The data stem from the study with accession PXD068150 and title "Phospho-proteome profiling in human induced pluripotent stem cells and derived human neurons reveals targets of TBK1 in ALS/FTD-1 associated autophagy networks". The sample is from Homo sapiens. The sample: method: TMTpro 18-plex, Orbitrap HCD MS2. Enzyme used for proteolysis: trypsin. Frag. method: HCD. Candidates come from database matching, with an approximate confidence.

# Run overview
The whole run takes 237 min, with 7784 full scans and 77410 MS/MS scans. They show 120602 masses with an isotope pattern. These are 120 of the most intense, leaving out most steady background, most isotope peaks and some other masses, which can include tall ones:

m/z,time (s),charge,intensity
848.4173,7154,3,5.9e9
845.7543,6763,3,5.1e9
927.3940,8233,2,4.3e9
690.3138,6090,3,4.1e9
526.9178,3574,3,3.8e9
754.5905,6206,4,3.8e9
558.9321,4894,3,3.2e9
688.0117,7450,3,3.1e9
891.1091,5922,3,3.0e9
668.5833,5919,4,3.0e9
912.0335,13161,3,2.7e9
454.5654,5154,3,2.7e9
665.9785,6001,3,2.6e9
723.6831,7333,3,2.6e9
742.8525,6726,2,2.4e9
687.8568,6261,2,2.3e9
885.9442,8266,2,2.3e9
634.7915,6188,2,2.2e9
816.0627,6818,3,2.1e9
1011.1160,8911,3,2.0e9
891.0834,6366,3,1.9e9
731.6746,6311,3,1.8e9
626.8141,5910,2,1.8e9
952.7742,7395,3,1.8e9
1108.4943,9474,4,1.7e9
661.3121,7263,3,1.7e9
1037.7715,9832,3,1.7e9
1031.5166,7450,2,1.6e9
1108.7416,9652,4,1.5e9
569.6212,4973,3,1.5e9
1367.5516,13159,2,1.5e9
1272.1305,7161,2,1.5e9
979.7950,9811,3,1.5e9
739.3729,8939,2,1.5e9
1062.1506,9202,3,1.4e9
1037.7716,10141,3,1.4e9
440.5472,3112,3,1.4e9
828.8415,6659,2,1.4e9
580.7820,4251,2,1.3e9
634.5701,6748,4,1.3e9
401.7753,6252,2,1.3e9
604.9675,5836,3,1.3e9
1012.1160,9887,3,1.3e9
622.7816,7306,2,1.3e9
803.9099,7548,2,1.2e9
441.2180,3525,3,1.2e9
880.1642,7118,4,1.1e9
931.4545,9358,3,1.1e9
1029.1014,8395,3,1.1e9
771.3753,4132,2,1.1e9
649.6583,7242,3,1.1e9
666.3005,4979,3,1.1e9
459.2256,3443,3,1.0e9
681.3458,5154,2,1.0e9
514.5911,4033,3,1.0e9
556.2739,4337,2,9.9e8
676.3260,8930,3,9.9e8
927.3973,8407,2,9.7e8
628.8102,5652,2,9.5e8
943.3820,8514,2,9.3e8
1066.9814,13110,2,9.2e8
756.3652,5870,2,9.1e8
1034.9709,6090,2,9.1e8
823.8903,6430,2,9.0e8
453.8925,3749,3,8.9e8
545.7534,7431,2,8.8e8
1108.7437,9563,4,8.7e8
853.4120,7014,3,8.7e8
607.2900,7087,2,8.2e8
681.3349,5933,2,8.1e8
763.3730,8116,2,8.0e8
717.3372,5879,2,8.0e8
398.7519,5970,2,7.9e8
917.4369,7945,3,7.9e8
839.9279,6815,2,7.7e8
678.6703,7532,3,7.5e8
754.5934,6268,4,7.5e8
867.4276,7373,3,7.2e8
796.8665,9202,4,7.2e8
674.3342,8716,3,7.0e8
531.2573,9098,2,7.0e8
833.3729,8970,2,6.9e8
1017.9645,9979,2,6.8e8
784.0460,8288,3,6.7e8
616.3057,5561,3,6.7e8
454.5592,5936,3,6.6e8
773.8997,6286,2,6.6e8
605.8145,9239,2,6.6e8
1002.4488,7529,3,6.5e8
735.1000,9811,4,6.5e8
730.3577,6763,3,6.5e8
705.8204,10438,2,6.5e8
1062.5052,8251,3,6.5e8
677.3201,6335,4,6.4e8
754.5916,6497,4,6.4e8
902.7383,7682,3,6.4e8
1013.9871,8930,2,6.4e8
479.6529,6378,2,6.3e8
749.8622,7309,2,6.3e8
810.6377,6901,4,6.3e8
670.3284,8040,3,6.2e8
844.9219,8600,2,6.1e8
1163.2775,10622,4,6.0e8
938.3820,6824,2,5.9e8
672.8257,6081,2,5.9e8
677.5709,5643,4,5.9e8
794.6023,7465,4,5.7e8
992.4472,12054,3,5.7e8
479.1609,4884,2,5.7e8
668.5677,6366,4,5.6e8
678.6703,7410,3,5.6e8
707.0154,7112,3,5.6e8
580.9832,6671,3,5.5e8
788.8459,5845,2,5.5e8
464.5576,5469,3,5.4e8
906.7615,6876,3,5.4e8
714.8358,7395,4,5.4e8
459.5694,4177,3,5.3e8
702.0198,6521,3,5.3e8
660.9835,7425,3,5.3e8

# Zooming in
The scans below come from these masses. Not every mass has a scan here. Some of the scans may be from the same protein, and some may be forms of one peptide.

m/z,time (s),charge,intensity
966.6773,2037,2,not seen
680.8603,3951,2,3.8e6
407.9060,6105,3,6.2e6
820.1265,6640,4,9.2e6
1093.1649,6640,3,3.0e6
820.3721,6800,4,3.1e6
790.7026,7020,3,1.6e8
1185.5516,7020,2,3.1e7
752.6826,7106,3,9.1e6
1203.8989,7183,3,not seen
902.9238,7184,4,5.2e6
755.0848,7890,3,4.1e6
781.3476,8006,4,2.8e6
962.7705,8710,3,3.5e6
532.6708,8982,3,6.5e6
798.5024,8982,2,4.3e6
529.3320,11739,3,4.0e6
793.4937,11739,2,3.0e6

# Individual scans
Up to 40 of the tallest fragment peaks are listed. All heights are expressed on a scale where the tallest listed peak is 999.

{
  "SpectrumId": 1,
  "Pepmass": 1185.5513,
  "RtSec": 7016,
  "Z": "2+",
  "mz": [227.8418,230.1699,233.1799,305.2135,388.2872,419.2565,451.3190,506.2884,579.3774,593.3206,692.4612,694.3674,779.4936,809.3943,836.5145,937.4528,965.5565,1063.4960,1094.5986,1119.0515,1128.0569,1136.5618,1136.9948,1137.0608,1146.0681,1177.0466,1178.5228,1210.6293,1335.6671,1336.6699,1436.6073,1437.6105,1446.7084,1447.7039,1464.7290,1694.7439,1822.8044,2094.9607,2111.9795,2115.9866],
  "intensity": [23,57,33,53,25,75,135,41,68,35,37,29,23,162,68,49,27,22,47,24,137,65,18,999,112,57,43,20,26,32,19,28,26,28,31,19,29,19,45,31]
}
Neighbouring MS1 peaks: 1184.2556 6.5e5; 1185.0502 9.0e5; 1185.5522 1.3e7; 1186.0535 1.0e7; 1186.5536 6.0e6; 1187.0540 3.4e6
Leading candidate: [TMTpro]-NSSTDQGS[Phospho]DEEGSLQK[TMTpro]
ID confidence: 99%
Identified fragments: {"305.2135": "whole tag", "419.2565": "b1", "451.3190": "y1", "506.2884": "b2", "579.3774": "y2", "593.3206": "b3", "692.4612": "y3", "694.3674": "b4", "779.4936": "y4", "809.3943": "b5", "836.5145": "y5", "937.4528": "b6", "965.5565": "y6", "1063.4960": "b8-H3PO4", "1094.5986": "y7", "1136.5618": "precursor-H3PO4++", "1177.0466": "precursor-NH3++", "1178.5228": "b9-H3PO4", "1335.6671": "y10-H3PO4", "1336.6699": "y10-H3PO4 isotope", "1436.6073": "b11-H3PO4", "1437.6105": "b11-H3PO4 isotope"}

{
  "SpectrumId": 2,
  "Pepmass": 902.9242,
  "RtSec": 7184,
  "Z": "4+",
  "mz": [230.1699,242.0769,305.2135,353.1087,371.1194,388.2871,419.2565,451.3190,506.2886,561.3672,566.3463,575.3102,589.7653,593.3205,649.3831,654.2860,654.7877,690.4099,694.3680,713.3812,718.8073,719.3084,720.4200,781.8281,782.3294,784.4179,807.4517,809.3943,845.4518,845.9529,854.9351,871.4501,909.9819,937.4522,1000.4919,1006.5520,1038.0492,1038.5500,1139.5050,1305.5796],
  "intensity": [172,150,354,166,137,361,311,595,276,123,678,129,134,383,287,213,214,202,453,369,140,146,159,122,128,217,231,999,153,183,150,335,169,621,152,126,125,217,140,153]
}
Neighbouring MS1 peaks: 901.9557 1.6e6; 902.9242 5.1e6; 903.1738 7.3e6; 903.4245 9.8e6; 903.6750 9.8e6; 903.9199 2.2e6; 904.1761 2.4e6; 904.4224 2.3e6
Compared with scan 1, this peptide measures about 1238.58 Da heavier. Recurring here: that scan's b1, b2, b3, b4, b5, b6 and y1.
Leading candidate: [TMTpro]-NSSTDQGS[Phospho]DEEGSLQK[TMTpro]EQESAM[Oxidation]DK[TMTpro]
ID confidence: 98%
Identified fragments: {"305.2135": "whole tag", "419.2565": "b1", "451.3190": "y1", "506.2886": "b2", "561.3672": "QK[TMTpro] internal", "566.3463": "y2", "575.3102": "b3-H2O", "593.3205": "b3", "649.3831": "y3-CH4SO", "690.4099": "QK[TMTpro]E internal", "694.3680": "b4", "713.3812": "y3", "720.4200": "y4-CH4SO", "784.4179": "y4", "807.4517": "y5-CH4SO", "809.3943": "b5", "845.4518": "y9++", "845.9529": "y9++ isotope", "871.4501": "y5", "937.4522": "b6", "1000.4919": "y6", "1038.0492": "y13++", "1038.5500": "y13++ isotope"}

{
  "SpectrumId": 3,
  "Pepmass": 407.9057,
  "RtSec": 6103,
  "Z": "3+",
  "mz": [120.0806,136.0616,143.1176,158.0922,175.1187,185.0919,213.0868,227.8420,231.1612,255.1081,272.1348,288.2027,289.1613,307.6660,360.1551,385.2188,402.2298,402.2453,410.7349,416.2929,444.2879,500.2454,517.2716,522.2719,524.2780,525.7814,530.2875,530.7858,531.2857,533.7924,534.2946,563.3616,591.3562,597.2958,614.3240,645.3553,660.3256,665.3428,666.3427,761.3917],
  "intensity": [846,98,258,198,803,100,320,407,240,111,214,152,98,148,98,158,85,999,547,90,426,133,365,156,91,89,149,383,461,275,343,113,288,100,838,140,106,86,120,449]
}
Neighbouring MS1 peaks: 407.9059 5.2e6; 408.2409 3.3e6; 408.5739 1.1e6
Leading candidate: [TMTpro]-RFPDLNR
ID confidence: 99%
Identified fragments: {"120.0806": "imm. F", "158.0922": "y1-NH3", "175.1187": "y1", "185.0919": "PD-CO internal", "213.0868": "PD internal", "231.1612": "b1++", "272.1348": "y2-NH3", "289.1613": "y2", "307.6660": "y5++", "360.1551": "FPD internal", "385.2188": "y3-NH3", "402.2298": "precursor-NH3+++", "402.2453": "y3", "410.7349": "b4++", "500.2454": "y4-NH3", "517.2716": "y4", "591.3562": "b2-NH3", "597.2958": "y5-NH3", "614.3240": "y5", "761.3917": "y6"}

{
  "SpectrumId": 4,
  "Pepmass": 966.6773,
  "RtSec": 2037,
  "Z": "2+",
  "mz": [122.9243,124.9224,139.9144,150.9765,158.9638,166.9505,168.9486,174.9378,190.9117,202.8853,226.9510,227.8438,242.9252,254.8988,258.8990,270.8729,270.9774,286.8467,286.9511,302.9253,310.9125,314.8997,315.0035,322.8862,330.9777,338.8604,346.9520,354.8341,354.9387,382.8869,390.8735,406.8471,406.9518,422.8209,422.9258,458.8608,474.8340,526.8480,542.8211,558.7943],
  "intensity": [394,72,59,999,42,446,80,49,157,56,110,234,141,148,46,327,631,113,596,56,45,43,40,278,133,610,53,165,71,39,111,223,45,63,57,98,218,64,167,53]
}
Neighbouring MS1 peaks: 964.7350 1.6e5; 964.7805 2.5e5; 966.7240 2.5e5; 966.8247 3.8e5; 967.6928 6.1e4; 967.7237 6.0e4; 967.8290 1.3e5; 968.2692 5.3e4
Leading candidate: not identified

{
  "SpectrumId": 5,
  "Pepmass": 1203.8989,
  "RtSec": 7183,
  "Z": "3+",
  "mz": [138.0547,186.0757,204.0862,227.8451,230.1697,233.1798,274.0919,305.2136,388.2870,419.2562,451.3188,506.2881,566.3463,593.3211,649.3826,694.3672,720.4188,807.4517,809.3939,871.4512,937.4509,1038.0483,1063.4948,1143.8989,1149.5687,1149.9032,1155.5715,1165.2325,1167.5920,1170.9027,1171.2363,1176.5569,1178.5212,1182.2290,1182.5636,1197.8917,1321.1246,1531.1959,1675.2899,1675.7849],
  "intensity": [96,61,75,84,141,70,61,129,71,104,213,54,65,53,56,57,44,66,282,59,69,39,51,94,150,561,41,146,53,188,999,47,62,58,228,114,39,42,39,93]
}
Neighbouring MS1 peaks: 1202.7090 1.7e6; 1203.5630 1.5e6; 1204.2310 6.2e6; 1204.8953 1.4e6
Leading candidate: [TMTpro]-NSSTDQGS[Phospho]DEEGSLQK[TMTpro]EQESAM[Oxidation]DK[TMTpro] isolated at M+1
ID confidence: 90%
Other contenders: [TMTpro]-NSSTDQGSDEEGS[Phospho]LQK[TMTpro]EQESAM[Oxidation]DK[TMTpro] isolated at M+1 - 5%
These differ only in where the modification sits.
Identified fragments (top candidate): {"305.2136": "whole tag", "419.2562": "b1", "451.3188": "y1", "506.2881": "b2", "566.3463": "y2", "593.3211": "b3", "649.3826": "y3-CH4SO", "694.3672": "b4", "720.4188": "y4-CH4SO", "807.4517": "y5-CH4SO", "809.3939": "b5", "871.4512": "y5", "937.4509": "b6", "1038.0483": "y13++", "1063.4948": "b8-H3PO4", "1170.9027": "precursor-H3PO4+++", "1171.2363": "precursor-H3PO4+++ isotope", "1178.5212": "b9-H3PO4", "1182.2290": "precursor-CH4SO+++", "1182.5636": "precursor-CH4SO+++ isotope", "1197.8917": "precursor-NH3+++"}

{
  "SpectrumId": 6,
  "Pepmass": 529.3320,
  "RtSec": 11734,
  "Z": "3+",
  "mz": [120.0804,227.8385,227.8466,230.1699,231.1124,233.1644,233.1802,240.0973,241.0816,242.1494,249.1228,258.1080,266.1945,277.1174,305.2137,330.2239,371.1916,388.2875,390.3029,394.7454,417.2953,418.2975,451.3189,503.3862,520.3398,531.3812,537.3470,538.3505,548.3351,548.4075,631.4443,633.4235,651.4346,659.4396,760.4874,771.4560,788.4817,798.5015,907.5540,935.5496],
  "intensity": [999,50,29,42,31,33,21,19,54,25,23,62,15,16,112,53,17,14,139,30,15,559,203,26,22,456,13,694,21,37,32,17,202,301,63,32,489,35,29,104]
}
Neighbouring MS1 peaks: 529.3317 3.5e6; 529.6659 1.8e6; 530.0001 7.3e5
Leading candidate: [TMTpro]-IIQEFLSK[TMTpro]
ID confidence: 99%
Identified fragments: {"120.0804": "imm. F", "240.0973": "QE-H2O internal", "242.1494": "IQ internal", "249.1228": "EF-CO internal", "258.1080": "QE internal", "277.1174": "EF internal", "305.2137": "whole tag", "371.1916": "IQE internal", "390.3029": "a1", "418.2975": "b1", "451.3189": "y1", "503.3862": "a2", "520.3398": "y2-H2O", "531.3812": "b2", "538.3505": "y2", "631.4443": "a3", "633.4235": "y3-H2O", "651.4346": "y3", "659.4396": "b3", "760.4874": "a4", "771.4560": "b4-NH3", "788.4817": "b4", "798.5015": "y4", "907.5540": "a5", "935.5496": "b5"}

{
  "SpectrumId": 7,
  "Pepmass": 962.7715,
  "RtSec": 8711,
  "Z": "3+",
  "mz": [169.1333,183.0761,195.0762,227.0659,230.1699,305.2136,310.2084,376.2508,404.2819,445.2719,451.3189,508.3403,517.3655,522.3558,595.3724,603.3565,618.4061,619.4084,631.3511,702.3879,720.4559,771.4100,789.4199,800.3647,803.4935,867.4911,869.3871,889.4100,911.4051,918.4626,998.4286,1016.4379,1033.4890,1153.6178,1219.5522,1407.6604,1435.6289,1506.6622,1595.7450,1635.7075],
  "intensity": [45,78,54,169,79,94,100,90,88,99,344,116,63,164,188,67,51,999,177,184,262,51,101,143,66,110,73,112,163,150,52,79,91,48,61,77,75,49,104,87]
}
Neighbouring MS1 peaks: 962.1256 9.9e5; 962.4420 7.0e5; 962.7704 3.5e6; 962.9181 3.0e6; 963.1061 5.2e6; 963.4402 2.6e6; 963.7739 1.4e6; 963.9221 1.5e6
Leading candidate: [TMTpro]-AS[Phospho]WASEN[Deamidated]GETDAEGTQM[Oxidation]TPAK[TMTpro]
ID confidence: 90%
Identified fragments: {"305.2136": "whole tag", "310.2084": "y3++", "376.2508": "b1", "445.2719": "b2-H3PO4", "451.3189": "y1", "522.3558": "y2", "619.4084": "y3", "631.3511": "b3-H3PO4", "702.3879": "b4-H3PO4", "720.4559": "y4", "789.4199": "b5-H3PO4", "800.3647": "b4", "803.4935": "y5-CH4SO", "867.4911": "y5", "869.3871": "b5-H2O", "918.4626": "b6-H3PO4", "998.4286": "b6-H2O", "1016.4379": "b6", "1033.4890": "b7-H3PO4", "1153.6178": "y8", "1219.5522": "b9-H3PO4", "1435.6289": "b11-H3PO4", "1506.6622": "b12-H3PO4", "1635.7075": "b13-H3PO4"}

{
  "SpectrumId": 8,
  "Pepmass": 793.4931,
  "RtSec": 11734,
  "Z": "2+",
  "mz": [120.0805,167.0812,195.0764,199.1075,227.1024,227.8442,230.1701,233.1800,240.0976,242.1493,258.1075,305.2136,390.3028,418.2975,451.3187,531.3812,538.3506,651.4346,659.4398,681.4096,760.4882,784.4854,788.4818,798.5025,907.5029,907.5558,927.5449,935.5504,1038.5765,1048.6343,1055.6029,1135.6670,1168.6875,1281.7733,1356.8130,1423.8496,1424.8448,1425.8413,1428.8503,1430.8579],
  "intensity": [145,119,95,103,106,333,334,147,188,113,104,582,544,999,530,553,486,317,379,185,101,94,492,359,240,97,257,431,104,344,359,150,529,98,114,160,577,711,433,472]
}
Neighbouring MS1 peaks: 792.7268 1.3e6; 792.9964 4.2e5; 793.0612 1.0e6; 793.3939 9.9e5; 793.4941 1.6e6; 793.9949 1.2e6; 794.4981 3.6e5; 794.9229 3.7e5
Same neutral mass as scan 6, in a different charge state and at about the same time. Recurring here: scan 6's b2, b3, b4, b5, y1, y2, y3 and y4.
Leading candidate: [TMTpro]-IIQEFLSK[TMTpro]
ID confidence: 99%
Identified fragments: {"120.0805": "imm. F", "240.0976": "QE-H2O internal", "242.1493": "IQ internal", "258.1075": "QE internal", "305.2136": "whole tag", "390.3028": "a1", "418.2975": "b1", "451.3187": "y1", "531.3812": "b2", "538.3506": "y2", "651.4346": "y3", "659.4398": "b3", "760.4882": "a4", "784.4854": "precursor-H2O++", "788.4818": "b4", "798.5025": "y4", "907.5558": "a5", "927.5449": "y5", "935.5504": "b5", "1038.5765": "y6-NH3", "1048.6343": "b6", "1055.6029": "y6", "1135.6670": "b7", "1168.6875": "y7"}

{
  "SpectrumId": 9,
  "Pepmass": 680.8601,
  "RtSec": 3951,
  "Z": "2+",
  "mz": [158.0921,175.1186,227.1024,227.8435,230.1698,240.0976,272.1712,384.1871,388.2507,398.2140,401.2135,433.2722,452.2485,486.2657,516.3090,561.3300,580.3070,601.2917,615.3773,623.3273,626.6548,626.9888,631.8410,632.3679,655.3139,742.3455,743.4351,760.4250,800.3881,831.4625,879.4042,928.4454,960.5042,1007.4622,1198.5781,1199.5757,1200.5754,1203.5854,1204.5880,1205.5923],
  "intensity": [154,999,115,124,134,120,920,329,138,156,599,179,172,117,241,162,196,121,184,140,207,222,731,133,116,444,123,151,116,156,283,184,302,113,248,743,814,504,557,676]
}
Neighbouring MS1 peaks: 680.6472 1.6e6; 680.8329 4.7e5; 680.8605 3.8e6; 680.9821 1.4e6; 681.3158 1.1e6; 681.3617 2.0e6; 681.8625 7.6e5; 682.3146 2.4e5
Leading candidate: [TMTpro]-QQAQAEPER
ID confidence: 99%
Identified fragments: {"158.0921": "y1-NH3", "175.1186": "y1", "384.1871": "y3-NH3", "401.2135": "y3", "433.2722": "b1", "561.3300": "b2", "601.2917": "y5", "632.3679": "b3", "760.4250": "b4", "800.3881": "y7", "831.4625": "b5", "928.4454": "y8", "960.5042": "b6"}

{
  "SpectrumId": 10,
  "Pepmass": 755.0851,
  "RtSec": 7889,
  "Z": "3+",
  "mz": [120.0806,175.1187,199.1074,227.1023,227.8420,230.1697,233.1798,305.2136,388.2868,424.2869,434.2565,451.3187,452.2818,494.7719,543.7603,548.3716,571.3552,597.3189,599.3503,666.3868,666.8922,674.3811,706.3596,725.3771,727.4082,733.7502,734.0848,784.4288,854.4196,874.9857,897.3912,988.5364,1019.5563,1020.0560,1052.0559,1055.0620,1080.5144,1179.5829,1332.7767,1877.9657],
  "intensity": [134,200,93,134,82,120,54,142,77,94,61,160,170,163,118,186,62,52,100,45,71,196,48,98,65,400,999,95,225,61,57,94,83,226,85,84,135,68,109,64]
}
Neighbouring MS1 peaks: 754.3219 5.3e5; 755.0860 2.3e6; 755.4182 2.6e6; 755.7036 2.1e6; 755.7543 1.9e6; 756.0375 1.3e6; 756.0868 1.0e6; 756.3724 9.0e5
Leading candidate: [TMTpro]-FFQGM[Oxidation]PEK[TMTpro]PTTTVR
ID confidence: 99%
Identified fragments: {"120.0806": "imm. F", "175.1187": "y1", "305.2136": "whole tag", "424.2869": "a1", "452.2818": "b1", "571.3552": "a2", "599.3503": "b2", "666.8922": "y9++", "674.3811": "y6", "727.4082": "b3", "733.7502": "precursor-CH4SO+++", "734.0848": "precursor-CH4SO+++ isotope", "784.4288": "b4", "1332.7767": "y9"}

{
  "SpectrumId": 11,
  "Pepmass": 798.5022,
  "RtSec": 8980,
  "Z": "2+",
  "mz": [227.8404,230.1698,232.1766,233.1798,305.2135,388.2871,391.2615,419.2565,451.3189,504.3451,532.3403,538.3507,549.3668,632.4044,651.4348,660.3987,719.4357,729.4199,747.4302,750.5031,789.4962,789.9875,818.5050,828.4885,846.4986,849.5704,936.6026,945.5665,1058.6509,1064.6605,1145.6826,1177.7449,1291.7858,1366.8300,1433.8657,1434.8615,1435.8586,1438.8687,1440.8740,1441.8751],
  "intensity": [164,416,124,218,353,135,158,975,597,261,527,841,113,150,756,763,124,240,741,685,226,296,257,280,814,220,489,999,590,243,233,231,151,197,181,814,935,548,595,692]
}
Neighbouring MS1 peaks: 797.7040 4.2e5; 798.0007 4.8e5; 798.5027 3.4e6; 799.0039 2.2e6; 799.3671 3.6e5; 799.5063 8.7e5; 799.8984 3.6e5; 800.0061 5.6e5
Leading candidate: [TMTpro]-NLQSVVLSK[TMTpro]
ID confidence: 99%
Identified fragments: {"305.2135": "whole tag", "391.2615": "a1", "419.2565": "b1", "451.3189": "y1", "504.3451": "a2", "532.3403": "b2", "538.3507": "y2", "632.4044": "a3", "651.4348": "y3", "660.3987": "b3", "719.4357": "a4", "729.4199": "b4-H2O", "747.4302": "b4", "750.5031": "y4", "789.4962": "precursor-H2O++", "789.9875": "precursor-NH3++", "818.5050": "a5", "828.4885": "b5-H2O", "846.4986": "b5", "849.5704": "y5", "936.6026": "y6", "945.5665": "b6", "1058.6509": "b7", "1064.6605": "y7", "1145.6826": "b8", "1177.7449": "y8"}

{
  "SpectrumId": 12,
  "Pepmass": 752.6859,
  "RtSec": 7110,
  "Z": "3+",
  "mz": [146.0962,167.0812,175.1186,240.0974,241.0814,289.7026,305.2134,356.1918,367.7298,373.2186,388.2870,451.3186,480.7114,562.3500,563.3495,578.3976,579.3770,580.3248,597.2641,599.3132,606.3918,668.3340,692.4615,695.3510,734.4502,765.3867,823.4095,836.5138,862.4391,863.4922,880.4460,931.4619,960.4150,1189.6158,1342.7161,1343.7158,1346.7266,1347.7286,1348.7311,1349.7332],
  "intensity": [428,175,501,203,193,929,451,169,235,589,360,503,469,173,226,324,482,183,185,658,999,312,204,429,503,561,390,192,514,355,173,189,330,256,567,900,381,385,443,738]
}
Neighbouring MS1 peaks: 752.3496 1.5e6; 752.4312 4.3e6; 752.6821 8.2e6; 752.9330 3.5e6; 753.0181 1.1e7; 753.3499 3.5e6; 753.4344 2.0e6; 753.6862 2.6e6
Against scan 1, the neutral mass is about 114.05 Da lighter. The peaks in common include scan 1's y1, y2, y3 and y5. Shifted by that mass: scan 1's b4 to 580.3248 (b3 here), b5 to 695.3510 (b4 here), b6 to 823.4095 (b5 here).
Leading candidate: [TMTpro]-SSTDQGS[Phospho]DEEGSLQK[TMTpro]
ID confidence: 99%
Identified fragments: {"305.2134": "whole tag", "451.3186": "y1", "562.3500": "y2-NH3", "579.3770": "y2", "580.3248": "b3", "668.3340": "y10-H3PO4++", "692.4615": "y3", "695.3510": "b4", "823.4095": "b5", "836.5138": "y5"}

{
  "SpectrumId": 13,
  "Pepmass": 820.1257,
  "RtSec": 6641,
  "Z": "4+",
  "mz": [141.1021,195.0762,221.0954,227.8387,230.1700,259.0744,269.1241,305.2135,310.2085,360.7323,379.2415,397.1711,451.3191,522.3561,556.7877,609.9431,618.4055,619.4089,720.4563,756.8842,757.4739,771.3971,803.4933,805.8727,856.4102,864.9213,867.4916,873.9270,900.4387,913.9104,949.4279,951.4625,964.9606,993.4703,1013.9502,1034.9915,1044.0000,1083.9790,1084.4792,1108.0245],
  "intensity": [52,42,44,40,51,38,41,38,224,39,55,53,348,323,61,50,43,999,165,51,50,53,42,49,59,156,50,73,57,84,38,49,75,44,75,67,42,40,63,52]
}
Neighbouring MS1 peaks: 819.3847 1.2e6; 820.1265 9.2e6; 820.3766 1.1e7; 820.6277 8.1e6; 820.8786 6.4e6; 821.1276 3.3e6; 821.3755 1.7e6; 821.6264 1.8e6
Against scan 7, the neutral mass is about 391.18 Da heavier. The peaks in common include that scan's y1, y2, y3, y3++, y4 and y5.
Leading candidate: [TMTpro]-RRAS[Phospho]WAS[Phospho]ENGETDAEGTQM[Oxidation]TPAK[TMTpro]
ID confidence: 95%
Identified fragments: {"305.2135": "whole tag", "310.2085": "y3++", "360.7323": "y4++", "379.2415": "b4-H3PO4++", "451.3191": "y1", "522.3561": "y2", "556.7877": "b6++", "619.4089": "y3", "720.4563": "y4", "757.4739": "b4-H3PO4", "803.4933": "y5-CH4SO", "805.8727": "b11-H3PO4++", "867.4916": "y5", "913.9104": "b13-H3PO4++", "949.4279": "b14-H3PO4++", "1013.9502": "b15-H3PO4++"}

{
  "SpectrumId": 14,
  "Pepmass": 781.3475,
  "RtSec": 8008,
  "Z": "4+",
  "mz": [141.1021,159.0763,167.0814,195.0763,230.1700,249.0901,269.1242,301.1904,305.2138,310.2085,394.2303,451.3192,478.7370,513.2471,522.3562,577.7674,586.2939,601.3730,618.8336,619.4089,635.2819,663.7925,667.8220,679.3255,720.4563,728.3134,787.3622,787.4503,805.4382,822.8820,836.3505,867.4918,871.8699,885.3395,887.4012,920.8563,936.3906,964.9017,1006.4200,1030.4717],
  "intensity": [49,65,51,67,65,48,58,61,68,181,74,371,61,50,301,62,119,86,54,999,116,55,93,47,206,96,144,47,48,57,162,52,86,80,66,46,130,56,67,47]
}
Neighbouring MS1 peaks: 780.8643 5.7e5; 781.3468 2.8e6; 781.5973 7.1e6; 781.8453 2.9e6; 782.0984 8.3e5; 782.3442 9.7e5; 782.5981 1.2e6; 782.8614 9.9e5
Leading candidate: [TMTpro]-RAS[Phospho]WAS[Phospho]ENGETDAEGTQM[Oxidation]TPAK[TMTpro] isolated at M+1
ID confidence: 80%
Other contenders: [TMTpro]-RAS[Phospho]WASEN[Deamidated]GETDAEGT[Phospho]QM[Oxidation]TPAK[TMTpro] - 5%
Identified fragments (top candidate): {"159.0763": "GT internal", "249.0901": "M[Oxidation]T internal", "301.1904": "b3-H3PO4++", "305.2138": "whole tag", "310.2085": "y3++", "394.2303": "b4-H3PO4++", "451.3192": "y1", "478.7370": "b5++", "513.2471": "b6-H3PO4++", "522.3562": "y2", "577.7674": "b7-H3PO4++", "601.3730": "b3-H3PO4", "619.4089": "y3", "720.4563": "y4", "787.4503": "b4-H3PO4", "867.4918": "y5"}

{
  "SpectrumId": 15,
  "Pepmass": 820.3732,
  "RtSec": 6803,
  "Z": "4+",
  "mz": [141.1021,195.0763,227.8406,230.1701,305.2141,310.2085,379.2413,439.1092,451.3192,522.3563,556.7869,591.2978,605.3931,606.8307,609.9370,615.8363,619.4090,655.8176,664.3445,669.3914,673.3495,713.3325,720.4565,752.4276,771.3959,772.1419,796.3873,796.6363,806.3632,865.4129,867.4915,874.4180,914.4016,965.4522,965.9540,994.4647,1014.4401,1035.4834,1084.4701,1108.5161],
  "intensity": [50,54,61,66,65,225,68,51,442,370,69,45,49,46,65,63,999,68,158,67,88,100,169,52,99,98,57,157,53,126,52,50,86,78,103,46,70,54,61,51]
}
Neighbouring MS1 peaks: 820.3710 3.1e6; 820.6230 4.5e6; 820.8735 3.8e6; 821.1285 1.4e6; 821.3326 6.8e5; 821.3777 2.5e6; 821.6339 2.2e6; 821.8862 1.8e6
Against scan 13, this peptide measures about 0.99 Da heavier. Recurring here: scan 13's b6++, y1, y2, y3, y3++, y4 and y5.
Leading candidate: [TMTpro]-RRAS[Phospho]WASEN[Deamidated]GETDAEGT[Phospho]QM[Oxidation]TPAK[TMTpro]
ID confidence: 90%
Identified fragments: {"305.2141": "whole tag", "310.2085": "y3++", "379.2413": "b4-H3PO4++", "451.3192": "y1", "522.3563": "y2", "556.7869": "b6++", "591.2978": "b7-H2O++", "615.8363": "b8-H3PO4++", "619.4090": "y3", "655.8176": "b8-H2O++", "673.3495": "b9-H3PO4++", "713.3325": "b9-H2O++", "720.4565": "y4", "806.3632": "b11-H2O++", "867.4915": "y5", "874.4180": "b13-H3PO4++", "914.4016": "b13-H2O++", "1014.4401": "b15-H2O++"}

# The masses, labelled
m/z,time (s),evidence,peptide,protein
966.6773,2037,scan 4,unlabelled,-
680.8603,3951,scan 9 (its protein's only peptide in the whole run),[TMTpro]-QQAQAEPER,ATG9A (rests on one peptide)
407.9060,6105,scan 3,[TMTpro]-RFPDLNR,MSH2 (or a close relative)
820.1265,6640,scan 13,[TMTpro]-RRAS[Phospho]WAS[Phospho]ENGETDAEGTQM[Oxidation]TPAK[TMTpro],GTF3C1
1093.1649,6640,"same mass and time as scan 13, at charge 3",[TMTpro]-RRAS[Phospho]WAS[Phospho]ENGETDAEGTQM[Oxidation]TPAK[TMTpro],GTF3C1
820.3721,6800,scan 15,[TMTpro]-RRAS[Phospho]WASEN[Deamidated]GETDAEGT[Phospho]QM[Oxidation]TPAK[TMTpro],GTF3C1
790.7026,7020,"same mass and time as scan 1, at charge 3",[TMTpro]-NSSTDQGS[Phospho]DEEGSLQK[TMTpro],GTF3C1
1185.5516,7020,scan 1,[TMTpro]-NSSTDQGS[Phospho]DEEGSLQK[TMTpro],GTF3C1
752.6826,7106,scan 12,[TMTpro]-SSTDQGS[Phospho]DEEGSLQK[TMTpro],GTF3C1
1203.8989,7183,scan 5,[TMTpro]-NSSTDQGS[Phospho]DEEGSLQK[TMTpro]EQESAM[Oxidation]DK[TMTpro] isolated at M+1 (site uncertain),GTF3C1
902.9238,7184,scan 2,[TMTpro]-NSSTDQGS[Phospho]DEEGSLQK[TMTpro]EQESAM[Oxidation]DK[TMTpro],GTF3C1
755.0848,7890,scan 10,[TMTpro]-FFQGM[Oxidation]PEK[TMTpro]PTTTVR,MSH2
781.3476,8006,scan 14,[TMTpro]-RAS[Phospho]WAS[Phospho]ENGETDAEGTQM[Oxidation]TPAK[TMTpro] isolated at M+1 (modification uncertain),GTF3C1
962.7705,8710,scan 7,[TMTpro]-AS[Phospho]WASEN[Deamidated]GETDAEGTQM[Oxidation]TPAK[TMTpro],GTF3C1
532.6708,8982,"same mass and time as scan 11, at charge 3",[TMTpro]-NLQSVVLSK[TMTpro],MSH2
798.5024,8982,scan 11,[TMTpro]-NLQSVVLSK[TMTpro],MSH2
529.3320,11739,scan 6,[TMTpro]-IIQEFLSK[TMTpro],MSH2
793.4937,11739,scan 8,[TMTpro]-IIQEFLSK[TMTpro],MSH2

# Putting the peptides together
- Scans 1, 2, 5, 7, 12, 13, 14 and 15: 6 peptides of General transcription factor 3C polypeptide 1 (GTF3C1, Q12789). These scans cover residues 1061-1084 and 1862-1884 of its 2109 residues.
- Scans 3, 6, 8, 10 and 11: 4 peptides of DNA mismatch repair protein Msh2 (MSH2, P43246). These scans cover residues 22-35, 74-82, 383-389 and 883-890 of its 934 residues. 1 of the peptides could also come from a close relative.